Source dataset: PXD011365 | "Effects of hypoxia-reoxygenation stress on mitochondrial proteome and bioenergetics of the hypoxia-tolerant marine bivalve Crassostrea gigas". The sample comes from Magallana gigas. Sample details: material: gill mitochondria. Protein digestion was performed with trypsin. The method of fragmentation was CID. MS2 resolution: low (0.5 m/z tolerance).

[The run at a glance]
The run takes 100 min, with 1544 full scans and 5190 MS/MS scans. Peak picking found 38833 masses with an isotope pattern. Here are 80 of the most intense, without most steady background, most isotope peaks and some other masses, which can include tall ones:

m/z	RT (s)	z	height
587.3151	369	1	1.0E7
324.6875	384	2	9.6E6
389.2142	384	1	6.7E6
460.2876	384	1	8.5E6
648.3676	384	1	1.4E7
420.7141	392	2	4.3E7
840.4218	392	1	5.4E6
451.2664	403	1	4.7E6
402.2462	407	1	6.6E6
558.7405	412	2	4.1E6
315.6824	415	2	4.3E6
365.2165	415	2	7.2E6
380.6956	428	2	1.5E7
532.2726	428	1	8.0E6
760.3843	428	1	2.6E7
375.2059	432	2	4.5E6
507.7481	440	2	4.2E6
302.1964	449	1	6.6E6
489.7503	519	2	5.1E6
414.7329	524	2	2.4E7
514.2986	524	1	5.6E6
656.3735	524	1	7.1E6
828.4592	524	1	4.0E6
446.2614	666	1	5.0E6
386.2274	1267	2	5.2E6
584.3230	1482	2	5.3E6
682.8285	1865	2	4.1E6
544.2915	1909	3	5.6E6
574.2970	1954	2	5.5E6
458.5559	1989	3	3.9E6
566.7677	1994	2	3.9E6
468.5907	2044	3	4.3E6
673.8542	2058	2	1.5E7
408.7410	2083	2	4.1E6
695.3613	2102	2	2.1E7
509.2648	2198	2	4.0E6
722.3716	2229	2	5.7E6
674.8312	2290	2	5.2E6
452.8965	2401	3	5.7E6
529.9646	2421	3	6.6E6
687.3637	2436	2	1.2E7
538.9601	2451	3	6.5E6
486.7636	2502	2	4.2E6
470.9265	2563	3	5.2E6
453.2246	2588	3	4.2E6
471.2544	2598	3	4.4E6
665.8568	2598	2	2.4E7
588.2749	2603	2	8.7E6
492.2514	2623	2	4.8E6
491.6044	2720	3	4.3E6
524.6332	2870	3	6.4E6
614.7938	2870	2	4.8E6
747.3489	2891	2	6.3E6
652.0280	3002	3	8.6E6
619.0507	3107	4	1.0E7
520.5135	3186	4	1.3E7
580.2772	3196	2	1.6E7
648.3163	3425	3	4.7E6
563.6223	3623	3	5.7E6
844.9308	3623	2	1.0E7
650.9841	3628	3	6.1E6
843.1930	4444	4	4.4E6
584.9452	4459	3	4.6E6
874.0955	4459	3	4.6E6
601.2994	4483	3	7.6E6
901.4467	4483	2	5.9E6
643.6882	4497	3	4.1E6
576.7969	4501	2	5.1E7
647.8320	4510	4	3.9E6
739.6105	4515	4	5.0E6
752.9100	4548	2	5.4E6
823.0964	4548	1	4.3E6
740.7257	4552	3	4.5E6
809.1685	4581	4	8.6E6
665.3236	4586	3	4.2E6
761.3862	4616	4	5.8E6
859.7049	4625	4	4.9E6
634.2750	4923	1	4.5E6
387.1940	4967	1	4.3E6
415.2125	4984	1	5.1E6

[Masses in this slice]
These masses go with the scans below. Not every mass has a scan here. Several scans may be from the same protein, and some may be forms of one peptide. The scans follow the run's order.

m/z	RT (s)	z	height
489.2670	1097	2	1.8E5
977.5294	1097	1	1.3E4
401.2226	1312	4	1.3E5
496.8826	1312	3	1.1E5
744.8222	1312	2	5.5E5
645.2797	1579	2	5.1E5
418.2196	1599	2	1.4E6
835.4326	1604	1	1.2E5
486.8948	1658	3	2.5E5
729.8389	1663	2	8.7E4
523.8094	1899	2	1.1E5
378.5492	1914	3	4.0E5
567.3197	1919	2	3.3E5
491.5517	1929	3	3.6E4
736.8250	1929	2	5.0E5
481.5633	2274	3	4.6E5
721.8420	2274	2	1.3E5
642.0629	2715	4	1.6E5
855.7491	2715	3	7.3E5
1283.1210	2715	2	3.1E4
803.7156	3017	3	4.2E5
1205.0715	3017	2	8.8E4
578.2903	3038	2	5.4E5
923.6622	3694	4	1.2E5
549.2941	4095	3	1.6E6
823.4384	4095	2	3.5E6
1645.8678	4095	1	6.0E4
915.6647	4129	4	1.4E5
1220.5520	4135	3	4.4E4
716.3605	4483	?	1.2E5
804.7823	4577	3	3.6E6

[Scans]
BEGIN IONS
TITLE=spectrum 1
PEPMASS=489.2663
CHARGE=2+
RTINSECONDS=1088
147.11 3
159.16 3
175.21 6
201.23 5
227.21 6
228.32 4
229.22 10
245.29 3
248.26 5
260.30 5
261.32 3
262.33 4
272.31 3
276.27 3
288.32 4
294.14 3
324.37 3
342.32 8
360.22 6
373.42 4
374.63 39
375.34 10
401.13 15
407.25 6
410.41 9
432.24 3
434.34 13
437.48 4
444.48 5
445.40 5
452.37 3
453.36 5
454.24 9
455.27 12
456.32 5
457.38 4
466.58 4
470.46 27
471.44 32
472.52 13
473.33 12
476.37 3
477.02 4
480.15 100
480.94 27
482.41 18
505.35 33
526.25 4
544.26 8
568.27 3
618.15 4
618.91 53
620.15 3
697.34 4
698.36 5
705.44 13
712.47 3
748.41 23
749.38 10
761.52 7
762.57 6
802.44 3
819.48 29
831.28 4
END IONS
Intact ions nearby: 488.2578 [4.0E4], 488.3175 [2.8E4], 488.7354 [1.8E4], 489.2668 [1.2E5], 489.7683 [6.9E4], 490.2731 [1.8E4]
Ranked matches:
1. SANSLASVTK, 99%
Assigned peaks: y1 = 147.11 | b2 = 159.16 | y2 = 248.26 | b4 = 360.22 | y8^2+ = 410.41 | y4 = 434.34 | b5-18 = 455.27 | precursor-18^2+ = 480.15 | y5 = 505.35 | b6-18 = 526.25 | b6 = 544.26 | y7 = 705.44 | b8-18 = 712.47 | y8-17 = 802.44 | y8 = 819.48

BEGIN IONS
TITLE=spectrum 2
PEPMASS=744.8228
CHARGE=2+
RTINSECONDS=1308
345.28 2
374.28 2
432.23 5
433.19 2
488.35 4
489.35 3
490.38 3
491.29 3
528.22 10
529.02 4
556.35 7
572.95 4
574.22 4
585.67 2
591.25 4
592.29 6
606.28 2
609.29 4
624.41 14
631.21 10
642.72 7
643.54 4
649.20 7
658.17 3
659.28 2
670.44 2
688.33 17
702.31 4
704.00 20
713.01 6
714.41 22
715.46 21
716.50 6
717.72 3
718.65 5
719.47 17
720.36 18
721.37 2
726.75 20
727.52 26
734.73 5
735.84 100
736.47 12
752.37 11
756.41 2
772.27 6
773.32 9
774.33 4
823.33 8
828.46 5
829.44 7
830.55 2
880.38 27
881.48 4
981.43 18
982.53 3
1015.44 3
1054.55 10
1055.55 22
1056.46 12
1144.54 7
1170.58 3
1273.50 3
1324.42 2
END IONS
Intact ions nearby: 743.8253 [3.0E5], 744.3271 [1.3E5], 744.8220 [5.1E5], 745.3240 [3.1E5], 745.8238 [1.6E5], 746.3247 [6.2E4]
Ranked matches:
1. QSEYTGAPVM(ox)M(ox)DK, 99%
Assigned peaks: b3 = 345.28 | y4 = 556.35 | y10^2+ = 572.95 | b5-18 = 591.25 | b5-17 = 592.29 | b5 = 609.29 | b6-17 = 649.20 | b7-17 = 720.36 | b7-17 iso1 = 721.37 | precursor-18^2+ = 735.84 | y6 = 752.37 | y7 = 823.33 | y8 = 880.38 | y8 iso1 = 881.48 | y9 = 981.43 | y9 iso1 = 982.53 | y10 = 1144.54 | y11 = 1273.50 | b12-18 = 1324.42

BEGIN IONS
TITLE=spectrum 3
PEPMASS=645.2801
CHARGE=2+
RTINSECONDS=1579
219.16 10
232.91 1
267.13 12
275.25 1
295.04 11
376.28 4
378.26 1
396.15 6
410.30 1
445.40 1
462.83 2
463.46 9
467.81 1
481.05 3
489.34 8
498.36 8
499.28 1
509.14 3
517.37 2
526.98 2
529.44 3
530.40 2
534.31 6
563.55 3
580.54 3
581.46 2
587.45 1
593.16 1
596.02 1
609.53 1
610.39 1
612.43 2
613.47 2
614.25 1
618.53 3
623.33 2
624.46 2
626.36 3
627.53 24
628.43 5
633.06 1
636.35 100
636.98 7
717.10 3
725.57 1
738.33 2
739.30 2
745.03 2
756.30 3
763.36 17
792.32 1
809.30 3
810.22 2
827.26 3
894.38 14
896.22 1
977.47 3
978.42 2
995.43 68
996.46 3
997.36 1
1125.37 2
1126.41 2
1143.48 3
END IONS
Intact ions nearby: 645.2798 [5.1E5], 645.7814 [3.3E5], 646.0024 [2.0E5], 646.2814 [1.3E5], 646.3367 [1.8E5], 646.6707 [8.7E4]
Ranked matches:
1. YMTMNDASTQK, 99%
Assigned peaks: a2 = 267.13 | b2 = 295.04 | y3 = 376.28 | b3 = 396.15 | y9-18^2+ = 489.34 | y9^2+ = 498.36 | b4-18 = 509.14 | y5 = 534.31 | b5-18 = 623.33 | precursor-18^2+ = 636.35 | b6 = 756.30 | y7 = 763.36 | b7-18 = 809.30 | b7 = 827.26 | y8 = 894.38 | y9-18 = 977.47 | y9 = 995.43 | y9 iso1 = 996.46 | b10 = 1143.48

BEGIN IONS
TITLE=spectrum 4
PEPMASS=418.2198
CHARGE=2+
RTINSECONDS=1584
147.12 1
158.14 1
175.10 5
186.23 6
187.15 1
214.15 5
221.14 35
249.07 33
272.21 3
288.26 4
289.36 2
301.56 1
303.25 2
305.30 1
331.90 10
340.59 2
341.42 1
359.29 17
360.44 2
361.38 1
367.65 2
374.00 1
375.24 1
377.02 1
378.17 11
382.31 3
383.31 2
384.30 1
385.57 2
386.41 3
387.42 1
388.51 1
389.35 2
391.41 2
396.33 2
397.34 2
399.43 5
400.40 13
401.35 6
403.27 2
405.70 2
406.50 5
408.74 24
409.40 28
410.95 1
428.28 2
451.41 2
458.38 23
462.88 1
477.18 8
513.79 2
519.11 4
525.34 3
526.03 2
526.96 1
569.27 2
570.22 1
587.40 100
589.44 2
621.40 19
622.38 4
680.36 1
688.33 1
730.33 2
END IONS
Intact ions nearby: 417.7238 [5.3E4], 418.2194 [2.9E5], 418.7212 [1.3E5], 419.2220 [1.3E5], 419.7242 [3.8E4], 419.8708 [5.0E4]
Ranked matches:
1. TFEVSPR, 99%
Assigned peaks: y1 = 175.10 | a2 = 221.14 | b2 = 249.07 | y2 = 272.21 | y3 = 359.29 | y3 iso1 = 360.44 | b3 = 378.17 | precursor-18^2+ = 409.40 | y4 = 458.38 | b4 = 477.18 | y5 = 587.40

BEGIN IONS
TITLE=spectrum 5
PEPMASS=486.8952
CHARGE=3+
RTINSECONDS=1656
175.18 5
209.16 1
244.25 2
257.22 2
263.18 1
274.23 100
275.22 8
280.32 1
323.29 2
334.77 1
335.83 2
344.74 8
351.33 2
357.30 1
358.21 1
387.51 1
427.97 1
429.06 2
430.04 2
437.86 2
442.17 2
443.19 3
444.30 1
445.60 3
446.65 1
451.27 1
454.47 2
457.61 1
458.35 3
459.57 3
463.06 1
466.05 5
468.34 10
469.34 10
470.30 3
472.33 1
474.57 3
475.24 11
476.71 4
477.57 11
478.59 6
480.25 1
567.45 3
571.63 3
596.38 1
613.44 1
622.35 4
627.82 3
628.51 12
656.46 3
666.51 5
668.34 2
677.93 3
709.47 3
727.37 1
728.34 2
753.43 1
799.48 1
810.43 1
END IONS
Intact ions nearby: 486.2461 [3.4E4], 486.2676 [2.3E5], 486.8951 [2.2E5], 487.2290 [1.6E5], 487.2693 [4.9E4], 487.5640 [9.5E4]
Ranked matches:
1. NTNKFWTGM(ox)SEK, 90%
Assigned peaks: b4 = 458.35 | b8^2+ = 475.24 | y10^2+ = 622.35 | y6 = 668.34

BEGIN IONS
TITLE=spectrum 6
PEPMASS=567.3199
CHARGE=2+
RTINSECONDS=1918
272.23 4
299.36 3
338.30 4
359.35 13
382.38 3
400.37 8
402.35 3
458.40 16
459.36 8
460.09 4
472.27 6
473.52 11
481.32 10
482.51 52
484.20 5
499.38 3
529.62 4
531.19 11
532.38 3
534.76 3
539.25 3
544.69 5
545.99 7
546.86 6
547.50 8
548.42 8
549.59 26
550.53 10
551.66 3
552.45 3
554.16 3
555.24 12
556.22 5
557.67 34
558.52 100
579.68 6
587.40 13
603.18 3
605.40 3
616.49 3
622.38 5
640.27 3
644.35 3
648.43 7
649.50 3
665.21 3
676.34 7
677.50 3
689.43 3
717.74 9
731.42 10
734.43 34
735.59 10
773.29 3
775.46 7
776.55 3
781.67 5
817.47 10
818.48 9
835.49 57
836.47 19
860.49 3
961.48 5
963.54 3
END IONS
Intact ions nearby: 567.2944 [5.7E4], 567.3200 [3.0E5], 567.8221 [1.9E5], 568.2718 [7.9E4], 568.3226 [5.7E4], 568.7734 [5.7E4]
Compared with scan 4, the neutral mass is about 298.20 Da heavier. Recurring here: that scan's y2, y3, y4 and y5. Shifted by that mass: that scan's b2 to 547.50 (b5 here), b4 to 775.46 (b7 here).
Ranked matches:
1. GIKTFEVSPR, 99%
Assigned peaks: y2 = 272.23 | b3 = 299.36 | y3 = 359.35 | b4-18 = 382.38 | b4 = 400.37 | y4 = 458.40 | y8-18^2+ = 473.52 | y8^2+ = 482.51 | b5 = 547.50 | precursor-18^2+ = 558.52 | y5 = 587.40 | a6 = 648.43 | y6 = 734.43 | y6 iso1 = 735.59 | b7 = 775.46 | b7 iso1 = 776.55 | y7-18 = 817.47 | y7 = 835.49 | y7 iso1 = 836.47 | y8 = 963.54

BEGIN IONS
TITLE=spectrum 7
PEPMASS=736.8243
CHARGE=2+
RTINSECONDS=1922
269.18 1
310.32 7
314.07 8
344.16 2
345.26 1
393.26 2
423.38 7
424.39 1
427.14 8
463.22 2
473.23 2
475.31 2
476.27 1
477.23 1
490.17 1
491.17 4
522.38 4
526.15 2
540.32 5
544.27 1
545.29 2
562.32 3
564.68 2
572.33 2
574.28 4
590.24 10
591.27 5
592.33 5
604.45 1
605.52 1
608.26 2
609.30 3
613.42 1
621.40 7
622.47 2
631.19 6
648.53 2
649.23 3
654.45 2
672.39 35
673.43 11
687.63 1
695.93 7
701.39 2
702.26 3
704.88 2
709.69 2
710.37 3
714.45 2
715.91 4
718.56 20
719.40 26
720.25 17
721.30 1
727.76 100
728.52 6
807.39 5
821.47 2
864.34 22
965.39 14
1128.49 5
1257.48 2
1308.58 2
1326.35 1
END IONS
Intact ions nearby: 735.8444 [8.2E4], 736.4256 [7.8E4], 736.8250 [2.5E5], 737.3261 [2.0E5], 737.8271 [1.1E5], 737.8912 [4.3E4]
Against scan 2, this peptide measures about 16.00 Da lighter. The peaks in common include that scan's b5. Moved by the same mass: scan 2's y4 to 540.32, y7 to 807.39, y8 to 864.34, y9 to 965.39, y10 to 1128.49.
Ranked matches:
1. QSEYTGAPVM(ox)MDK, 90%
2. QSEYTGAPVMM(ox)DK, 10%
The peaks do not settle the modification site.
Assigned peaks, taking the likeliest candidate: b4-17 = 491.17 | y4 = 540.32 | b5-17 = 592.33 | b5 = 609.30 | y5-18 = 621.40 | y5-18 iso1 = 622.47 | b6-17 = 649.23 | y12^2+ = 672.39 | b7-18 or y6-17 = 719.40 | precursor-18^2+ = 727.76 | y7 = 807.39 | y8 = 864.34 | y9 = 965.39 | y10 = 1128.49 | b12-18 = 1308.58

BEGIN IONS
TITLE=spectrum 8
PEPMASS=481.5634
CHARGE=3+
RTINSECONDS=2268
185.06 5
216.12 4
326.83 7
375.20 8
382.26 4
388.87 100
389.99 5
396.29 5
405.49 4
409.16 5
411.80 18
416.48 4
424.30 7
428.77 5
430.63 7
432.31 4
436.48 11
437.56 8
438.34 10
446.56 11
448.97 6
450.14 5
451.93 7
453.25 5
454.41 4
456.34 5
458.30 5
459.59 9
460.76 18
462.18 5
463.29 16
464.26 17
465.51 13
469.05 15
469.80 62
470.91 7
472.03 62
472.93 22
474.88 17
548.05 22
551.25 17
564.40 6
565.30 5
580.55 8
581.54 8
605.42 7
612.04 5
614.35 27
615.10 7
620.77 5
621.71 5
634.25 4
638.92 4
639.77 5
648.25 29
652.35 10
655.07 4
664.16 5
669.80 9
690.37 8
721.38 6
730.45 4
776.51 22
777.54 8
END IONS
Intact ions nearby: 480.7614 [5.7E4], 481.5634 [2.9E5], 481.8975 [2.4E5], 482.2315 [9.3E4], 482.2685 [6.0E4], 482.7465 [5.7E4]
Relative to scan 5, this peptide measures about 16.00 Da lighter. Recurring here: scan 5's b4. Shifted by that mass, divided by the ion's charge: scan 5's y6 to 652.35, y10^2+ to 614.35.
Ranked matches:
1. NTNKFWTGMSEK, 98%
Assigned peaks: b2 = 216.12 | y6^2+ = 326.83 | b7^2+ = 446.56 | b4 = 458.30 | y5 = 551.25 | y10^2+ = 614.35 | y6 = 652.35

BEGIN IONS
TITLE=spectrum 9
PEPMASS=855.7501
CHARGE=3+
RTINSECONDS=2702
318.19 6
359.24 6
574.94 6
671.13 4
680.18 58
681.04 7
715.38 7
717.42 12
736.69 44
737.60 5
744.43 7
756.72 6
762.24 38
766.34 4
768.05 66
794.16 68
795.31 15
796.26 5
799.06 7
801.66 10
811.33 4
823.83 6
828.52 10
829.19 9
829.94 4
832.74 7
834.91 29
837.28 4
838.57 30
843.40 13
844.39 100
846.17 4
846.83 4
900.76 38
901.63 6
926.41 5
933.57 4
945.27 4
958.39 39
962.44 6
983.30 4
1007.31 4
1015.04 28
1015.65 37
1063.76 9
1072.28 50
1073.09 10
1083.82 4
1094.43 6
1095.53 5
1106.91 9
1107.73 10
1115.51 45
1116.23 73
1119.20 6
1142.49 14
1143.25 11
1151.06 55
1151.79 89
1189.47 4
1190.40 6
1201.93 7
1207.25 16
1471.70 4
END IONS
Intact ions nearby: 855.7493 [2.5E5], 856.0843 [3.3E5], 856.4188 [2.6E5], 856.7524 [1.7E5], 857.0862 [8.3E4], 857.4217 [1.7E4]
Ranked matches:
1. YTASNNDNVDLPISQSEPIM(ox)GKR, 99%
Assigned peaks: b3-18 = 318.19 | y6^2+ = 359.24 | y10^2+ = 574.94 | y12^2+ = 680.18 | y6 = 717.42 | y13^2+ = 736.69 | b7 = 766.34 | y21^3+ = 768.05 | y14^2+ = 794.16 | y22^3+ = 801.66 | y7-18 = 828.52 | y15-17^2+ or y15-18^2+ = 834.91 | y15^2+ = 843.40 | y16^2+ = 900.76 | y8 = 933.57 | y17^2+ = 958.39 | b9-17 = 962.44 | y18^2+ = 1015.04 | y19^2+ = 1072.28 | b10 = 1094.43 | b10 iso1 = 1095.53 | y20-18^2+ or y20-17^2+ = 1106.91 | y20^2+ = 1115.51 | y21-18^2+ or y21-17^2+ = 1142.49 | y21^2+ = 1151.06 | b11-18 = 1189.47 | y22^2+ = 1201.93 | y13 = 1471.70

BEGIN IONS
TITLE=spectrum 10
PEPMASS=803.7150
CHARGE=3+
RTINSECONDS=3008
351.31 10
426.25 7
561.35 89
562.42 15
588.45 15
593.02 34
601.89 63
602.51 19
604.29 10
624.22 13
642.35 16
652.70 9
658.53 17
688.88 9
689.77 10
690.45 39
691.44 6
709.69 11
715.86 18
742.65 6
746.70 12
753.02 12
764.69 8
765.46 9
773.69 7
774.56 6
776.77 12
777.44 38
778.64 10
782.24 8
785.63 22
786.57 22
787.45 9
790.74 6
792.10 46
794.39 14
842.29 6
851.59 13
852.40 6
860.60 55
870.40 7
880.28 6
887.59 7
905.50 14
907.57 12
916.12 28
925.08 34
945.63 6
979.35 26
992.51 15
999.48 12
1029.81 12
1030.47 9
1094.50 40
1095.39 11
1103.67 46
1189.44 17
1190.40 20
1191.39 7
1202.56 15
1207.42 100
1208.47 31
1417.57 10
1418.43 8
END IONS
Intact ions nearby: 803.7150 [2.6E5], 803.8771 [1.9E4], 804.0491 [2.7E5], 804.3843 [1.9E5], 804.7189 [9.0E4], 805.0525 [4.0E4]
Against scan 9, this peptide measures about 156.11 Da lighter. Recurring here: that scan's b10. Shifted by that mass, divided by the ion's charge: that scan's y6 to 561.35 (y5 here), y8 to 777.44 (y7 here), y12^2+ to 601.89 (y11^2+ here), y13^2+ to 658.53 (y12^2+ here), y14^2+ to 715.86 (y13^2+ here).
Ranked matches:
1. YTASNNDNVDLPISQSEPIM(ox)GK, 90%
Assigned peaks: y3 = 351.31 | y5 = 561.35 | y5 iso1 = 562.42 | y11-18^2+ = 593.02 | y11^2+ = 601.89 | b11^2+ = 604.29 | b12^2+ = 652.70 | y12^2+ = 658.53 | y6 = 690.45 | y6 iso1 = 691.44 | b13^2+ = 709.69 | y13^2+ = 715.86 | b14^2+ = 753.02 | y14^2+ = 765.46 | y7 = 777.44 | b16-18^2+ = 851.59 | b16^2+ = 860.60 | b8 = 880.28 | y8-18 = 887.59 | y8 = 905.50 | b17-18^2+ = 916.12 | b17^2+ = 925.08 | b9 = 979.35 | y9 = 992.51 | b19^2+ = 1030.47 | b10 = 1094.50 | b10 iso1 = 1095.39 | b20^2+ = 1103.67 | y11 = 1202.56 | b11 = 1207.42 | b11 iso1 = 1208.47 | b13 = 1417.57 | b13 iso1 = 1418.43

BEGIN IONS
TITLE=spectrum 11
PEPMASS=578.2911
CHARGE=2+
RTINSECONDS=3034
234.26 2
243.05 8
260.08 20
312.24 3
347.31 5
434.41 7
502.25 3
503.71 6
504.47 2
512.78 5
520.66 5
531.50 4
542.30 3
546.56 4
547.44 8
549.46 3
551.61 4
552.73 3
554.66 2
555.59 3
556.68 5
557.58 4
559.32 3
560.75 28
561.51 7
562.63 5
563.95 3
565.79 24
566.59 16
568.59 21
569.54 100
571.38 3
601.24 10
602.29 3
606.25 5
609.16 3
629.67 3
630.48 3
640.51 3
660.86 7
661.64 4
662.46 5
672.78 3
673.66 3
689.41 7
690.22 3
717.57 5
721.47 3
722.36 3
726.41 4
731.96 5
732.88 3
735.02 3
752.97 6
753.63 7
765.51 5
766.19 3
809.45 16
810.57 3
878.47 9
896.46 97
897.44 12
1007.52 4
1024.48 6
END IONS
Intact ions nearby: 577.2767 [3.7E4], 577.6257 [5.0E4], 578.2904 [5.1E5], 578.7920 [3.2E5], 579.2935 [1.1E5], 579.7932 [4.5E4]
Ranked matches:
1. MQSFDISISK, 99%
Assigned peaks: y2 = 234.26 | b2-17 = 243.05 | b2 = 260.08 | y4 = 434.41 | y5 = 547.44 | precursor-18^2+ = 569.54 | b5 = 609.16 | y6 = 662.46 | b6 = 722.36 | b7 or y7 = 809.45 | y8-18 = 878.47 | y8 = 896.46 | y8 iso1 = 897.44

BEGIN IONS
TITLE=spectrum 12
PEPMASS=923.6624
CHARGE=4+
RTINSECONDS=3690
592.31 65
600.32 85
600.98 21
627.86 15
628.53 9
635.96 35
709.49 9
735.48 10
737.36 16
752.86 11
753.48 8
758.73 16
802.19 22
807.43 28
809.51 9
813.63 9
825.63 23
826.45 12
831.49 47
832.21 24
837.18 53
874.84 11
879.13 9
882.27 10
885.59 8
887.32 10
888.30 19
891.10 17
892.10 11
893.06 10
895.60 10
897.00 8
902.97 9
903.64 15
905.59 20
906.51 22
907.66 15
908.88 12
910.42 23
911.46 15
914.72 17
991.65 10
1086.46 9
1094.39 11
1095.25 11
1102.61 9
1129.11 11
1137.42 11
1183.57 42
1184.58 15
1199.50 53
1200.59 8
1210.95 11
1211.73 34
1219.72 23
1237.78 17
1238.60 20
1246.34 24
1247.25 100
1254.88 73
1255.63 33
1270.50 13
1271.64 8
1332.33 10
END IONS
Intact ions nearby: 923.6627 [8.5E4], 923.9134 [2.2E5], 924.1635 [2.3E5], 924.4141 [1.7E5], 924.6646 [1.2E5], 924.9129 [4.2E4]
Ranked matches:
1. QSEYTGAPVM(ox)MDKQSLYNQSFAPGPYDNFSM(ox)R, 40%
2. QSEYTGAPVMM(ox)DKQSLYNQSFAPGPYDNFSM(ox)R, 40%
The peaks do not settle the modification site.
Assigned peaks, taking the likeliest candidate: b5-17 = 592.31 | y10^2+ = 600.32 | y11^2+ = 635.96 | b7 = 737.36 | y9 = 1102.61 | y20^2+ = 1183.57 | y10 = 1199.50 | y10 iso1 = 1200.59 | b21^2+ = 1211.73 | b22^2+ = 1247.25 | y11 = 1270.50 | y11 iso1 = 1271.64

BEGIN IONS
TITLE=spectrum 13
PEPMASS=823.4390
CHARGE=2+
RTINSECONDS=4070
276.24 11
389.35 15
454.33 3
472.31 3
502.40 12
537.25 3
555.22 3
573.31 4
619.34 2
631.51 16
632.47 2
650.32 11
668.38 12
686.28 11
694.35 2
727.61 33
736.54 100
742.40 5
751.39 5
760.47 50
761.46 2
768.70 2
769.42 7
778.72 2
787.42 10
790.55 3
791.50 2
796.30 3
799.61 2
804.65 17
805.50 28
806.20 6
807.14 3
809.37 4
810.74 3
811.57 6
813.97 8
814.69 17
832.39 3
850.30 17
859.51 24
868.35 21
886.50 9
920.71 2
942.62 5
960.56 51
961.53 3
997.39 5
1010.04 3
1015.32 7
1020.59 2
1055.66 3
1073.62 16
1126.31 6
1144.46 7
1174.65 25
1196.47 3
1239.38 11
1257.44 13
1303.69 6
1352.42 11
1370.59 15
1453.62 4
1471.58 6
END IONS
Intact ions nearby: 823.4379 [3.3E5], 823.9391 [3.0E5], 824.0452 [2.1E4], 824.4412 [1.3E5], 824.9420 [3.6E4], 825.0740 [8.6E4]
Ranked matches:
1. SSPAETLTVEEILTR, 99%
Assigned peaks: y2 = 276.24 | y3 = 389.35 | b5-18 = 454.33 | b5 = 472.31 | y4 = 502.40 | y9^2+ = 537.25 | b6-18 = 555.22 | b6 = 573.31 | y5 = 631.51 | y5 iso1 = 632.47 | b7-18 = 668.38 | b7 = 686.28 | y13-18^2+ = 727.61 | y13^2+ = 736.54 | y6-18 = 742.40 | y6 = 760.47 | y6 iso1 = 761.46 | b8-18 = 769.42 | b8 = 787.42 | precursor-18^2+ = 814.69 | y7 = 859.51 | b9 = 886.50 | y8-18 = 942.62 | y8 = 960.56 | y8 iso1 = 961.53 | y9-18 = 1055.66 | y9 = 1073.62 | b11 = 1144.46 | y10 = 1174.65 | y11 = 1303.69 | b13 = 1370.59

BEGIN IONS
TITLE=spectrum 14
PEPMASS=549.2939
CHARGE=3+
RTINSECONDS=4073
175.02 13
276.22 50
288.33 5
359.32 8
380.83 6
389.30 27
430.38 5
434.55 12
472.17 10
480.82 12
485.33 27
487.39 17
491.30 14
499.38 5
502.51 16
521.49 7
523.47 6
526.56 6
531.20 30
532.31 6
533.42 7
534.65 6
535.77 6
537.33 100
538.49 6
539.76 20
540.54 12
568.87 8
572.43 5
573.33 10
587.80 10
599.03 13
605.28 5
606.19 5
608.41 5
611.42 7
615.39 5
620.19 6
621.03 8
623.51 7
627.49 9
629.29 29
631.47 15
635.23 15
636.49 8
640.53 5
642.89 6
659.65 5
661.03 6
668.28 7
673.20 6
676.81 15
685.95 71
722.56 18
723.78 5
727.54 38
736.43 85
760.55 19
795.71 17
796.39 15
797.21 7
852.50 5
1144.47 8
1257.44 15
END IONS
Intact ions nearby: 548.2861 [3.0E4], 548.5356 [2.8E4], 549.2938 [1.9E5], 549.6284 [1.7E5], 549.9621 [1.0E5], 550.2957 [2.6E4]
The same neutral mass as scan 13, in a different charge state and at about the same time. Shared peaks include scan 13's b6, b11, y2, y3, y4, y5, y6 and y9^2+.
Ranked matches:
1. SSPAETLTVEEILTR, 99%
Assigned peaks: b2 or y1 = 175.02 | y2 = 276.22 | y6^2+ = 380.83 | y3 = 389.30 | y7^2+ = 430.38 | b5 = 472.17 | y8^2+ = 480.82 | y4-17 = 485.33 | b10-18^2+ = 499.38 | y4 = 502.51 | y9^2+ = 537.33 | b6 = 573.33 | y10^2+ = 587.80 | b12^2+ = 629.29 | y5 = 631.47 | b7-18 = 668.28 | b13-18^2+ = 676.81 | b13^2+ = 685.95 | b14-18^2+ or y13-18^2+ = 727.54 | y13^2+ or b14^2+ = 736.43 | y6 = 760.55 | b11 = 1144.47 | b12 = 1257.44

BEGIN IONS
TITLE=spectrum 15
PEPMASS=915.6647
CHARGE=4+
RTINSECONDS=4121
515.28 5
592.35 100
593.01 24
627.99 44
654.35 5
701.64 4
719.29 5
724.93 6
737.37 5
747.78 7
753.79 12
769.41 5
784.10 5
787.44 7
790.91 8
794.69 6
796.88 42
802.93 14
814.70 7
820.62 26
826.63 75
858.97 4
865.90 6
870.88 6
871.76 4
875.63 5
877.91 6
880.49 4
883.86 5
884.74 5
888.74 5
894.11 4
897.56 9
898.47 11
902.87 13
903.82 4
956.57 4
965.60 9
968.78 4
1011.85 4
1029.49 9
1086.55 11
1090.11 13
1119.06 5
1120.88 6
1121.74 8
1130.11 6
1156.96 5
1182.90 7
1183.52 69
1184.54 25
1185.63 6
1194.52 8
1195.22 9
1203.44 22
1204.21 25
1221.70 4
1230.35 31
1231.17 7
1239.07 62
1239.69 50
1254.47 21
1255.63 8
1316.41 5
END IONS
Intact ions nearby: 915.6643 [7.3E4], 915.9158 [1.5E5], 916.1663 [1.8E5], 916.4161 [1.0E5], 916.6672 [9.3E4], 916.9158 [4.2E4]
Ranked matches:
1. QSEYTGAPVMMDKQSLYNQSFAPGPYDNFSMR, 90%
Assigned peaks: y10^2+ or b5-17 = 592.35 | y11^2+ = 627.99 | y5 = 654.35 | b7-18 = 719.29 | b7 = 737.37 | y6 = 769.41 | b16^2+ = 883.86 | b17^2+ = 965.60 | y8 = 1029.49 | y9 or b19^2+ = 1086.55 | b20^2+ = 1130.11 | y10 = 1183.52 | y10 iso1 = 1184.54 | b21-18^2+ = 1194.52 | b21^2+ = 1203.44 | b22-18^2+ = 1230.35 | b22^2+ = 1239.07 | y11 = 1254.47 | y11 iso1 = 1255.63

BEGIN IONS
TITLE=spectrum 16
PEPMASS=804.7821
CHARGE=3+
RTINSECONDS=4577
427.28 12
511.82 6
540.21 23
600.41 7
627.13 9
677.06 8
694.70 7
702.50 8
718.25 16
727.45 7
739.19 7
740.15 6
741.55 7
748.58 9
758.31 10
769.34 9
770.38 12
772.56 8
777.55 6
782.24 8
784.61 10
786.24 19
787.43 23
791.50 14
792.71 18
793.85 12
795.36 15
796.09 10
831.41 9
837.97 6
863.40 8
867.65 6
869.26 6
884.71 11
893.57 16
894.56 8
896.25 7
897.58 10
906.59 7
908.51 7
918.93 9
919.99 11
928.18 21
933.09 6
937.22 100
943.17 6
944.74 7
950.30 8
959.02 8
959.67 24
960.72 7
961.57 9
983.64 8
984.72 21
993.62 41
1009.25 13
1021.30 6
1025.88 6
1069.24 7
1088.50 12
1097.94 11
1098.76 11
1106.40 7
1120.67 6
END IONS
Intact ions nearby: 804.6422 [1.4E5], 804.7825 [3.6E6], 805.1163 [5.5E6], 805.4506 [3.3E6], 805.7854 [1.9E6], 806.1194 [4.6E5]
Ranked matches:
1. (pyro)-QTTIISPTSVDITIPTSLATLTR, 60%
Assigned peaks: b4 = 427.28 | b5 = 540.21 | b14^2+ = 727.45 | y17^2+ = 893.57 | y18^2+ = 937.22 | y9 = 959.67 | y9 iso1 = 960.72 | y19^2+ = 993.62 | b21^2+ = 1069.24

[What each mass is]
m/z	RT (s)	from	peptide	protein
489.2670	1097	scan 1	SANSLASVTK	a variant or close relative of Fibropellin-1 (A0A8W8JHD7)
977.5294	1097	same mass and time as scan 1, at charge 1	SANSLASVTK	a variant or close relative of Fibropellin-1 (A0A8W8JHD7)
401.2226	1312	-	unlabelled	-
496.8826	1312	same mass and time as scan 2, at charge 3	QSEYTGAPVM(ox)M(ox)DK	Fibropellin-1 (A0A8W8JHD7)
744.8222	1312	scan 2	QSEYTGAPVM(ox)M(ox)DK	Fibropellin-1 (A0A8W8JHD7)
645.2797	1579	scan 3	YMTMNDASTQK	Fibropellin-1 (A0A8W8JHD7)
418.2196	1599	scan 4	TFEVSPR	Fibropellin-1 (A0A8W8JHD7)
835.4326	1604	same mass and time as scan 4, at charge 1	TFEVSPR	Fibropellin-1 (A0A8W8JHD7)
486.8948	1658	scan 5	NTNKFWTGM(ox)SEK	a variant or close relative of Fibropellin-1 (A0A8W8JHD7)
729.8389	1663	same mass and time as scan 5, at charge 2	NTNKFWTGM(ox)SEK	a variant or close relative of Fibropellin-1 (A0A8W8JHD7)
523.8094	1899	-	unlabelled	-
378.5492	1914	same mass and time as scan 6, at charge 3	GIKTFEVSPR	Fibropellin-1 (A0A8W8JHD7)
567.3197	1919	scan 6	GIKTFEVSPR	Fibropellin-1 (A0A8W8JHD7)
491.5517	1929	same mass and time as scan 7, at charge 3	QSEYTGAPVM(ox)MDK (site uncertain)	Fibropellin-1 (A0A8W8JHD7)
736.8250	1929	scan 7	QSEYTGAPVM(ox)MDK (site uncertain)	Fibropellin-1 (A0A8W8JHD7)
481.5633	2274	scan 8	NTNKFWTGMSEK	a variant or close relative of Fibropellin-1 (A0A8W8JHD7)
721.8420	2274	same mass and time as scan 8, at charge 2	NTNKFWTGMSEK	a variant or close relative of Fibropellin-1 (A0A8W8JHD7)
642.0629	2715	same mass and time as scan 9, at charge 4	YTASNNDNVDLPISQSEPIM(ox)GKR	a variant or close relative of Fibropellin-1 (A0A8W8JHD7)
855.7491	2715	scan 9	YTASNNDNVDLPISQSEPIM(ox)GKR	a variant or close relative of Fibropellin-1 (A0A8W8JHD7)
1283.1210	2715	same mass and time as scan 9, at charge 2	YTASNNDNVDLPISQSEPIM(ox)GKR	a variant or close relative of Fibropellin-1 (A0A8W8JHD7)
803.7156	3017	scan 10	YTASNNDNVDLPISQSEPIM(ox)GK	a variant or close relative of Fibropellin-1 (A0A8W8JHD7)
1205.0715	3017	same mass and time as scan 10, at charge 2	YTASNNDNVDLPISQSEPIM(ox)GK	a variant or close relative of Fibropellin-1 (A0A8W8JHD7)
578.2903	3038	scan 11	MQSFDISISK	Fibropellin-1 (A0A8W8JHD7)
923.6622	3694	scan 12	QSEYTGAPVM(ox)MDKQSLYNQSFAPGPYDNFSM(ox)R (site uncertain)	Fibropellin-1 (A0A8W8JHD7)
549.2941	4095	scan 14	SSPAETLTVEEILTR	Fibropellin-1 (A0A8W8JHD7)
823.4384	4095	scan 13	SSPAETLTVEEILTR	Fibropellin-1 (A0A8W8JHD7)
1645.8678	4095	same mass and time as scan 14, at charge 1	SSPAETLTVEEILTR	Fibropellin-1 (A0A8W8JHD7)
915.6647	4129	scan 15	QSEYTGAPVMMDKQSLYNQSFAPGPYDNFSMR	Fibropellin-1 (A0A8W8JHD7)
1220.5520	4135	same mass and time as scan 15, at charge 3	QSEYTGAPVMMDKQSLYNQSFAPGPYDNFSMR	Fibropellin-1 (A0A8W8JHD7)
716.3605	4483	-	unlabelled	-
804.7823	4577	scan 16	(pyro)-QTTIISPTSVDITIPTSLATLTR (uncertain)	Fibropellin-1 (A0A8W8JHD7), if the peptide is right

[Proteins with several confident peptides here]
- Scans 1, 2, 3, 4, 5, 6, 7, 8, 9, 10, 11, 12, 13, 14 and 15: 11 peptides of Fibropellin-1 (A0A8W8JHD7, Magallana gigas) or of its close relatives. Scan 16 may belong here too.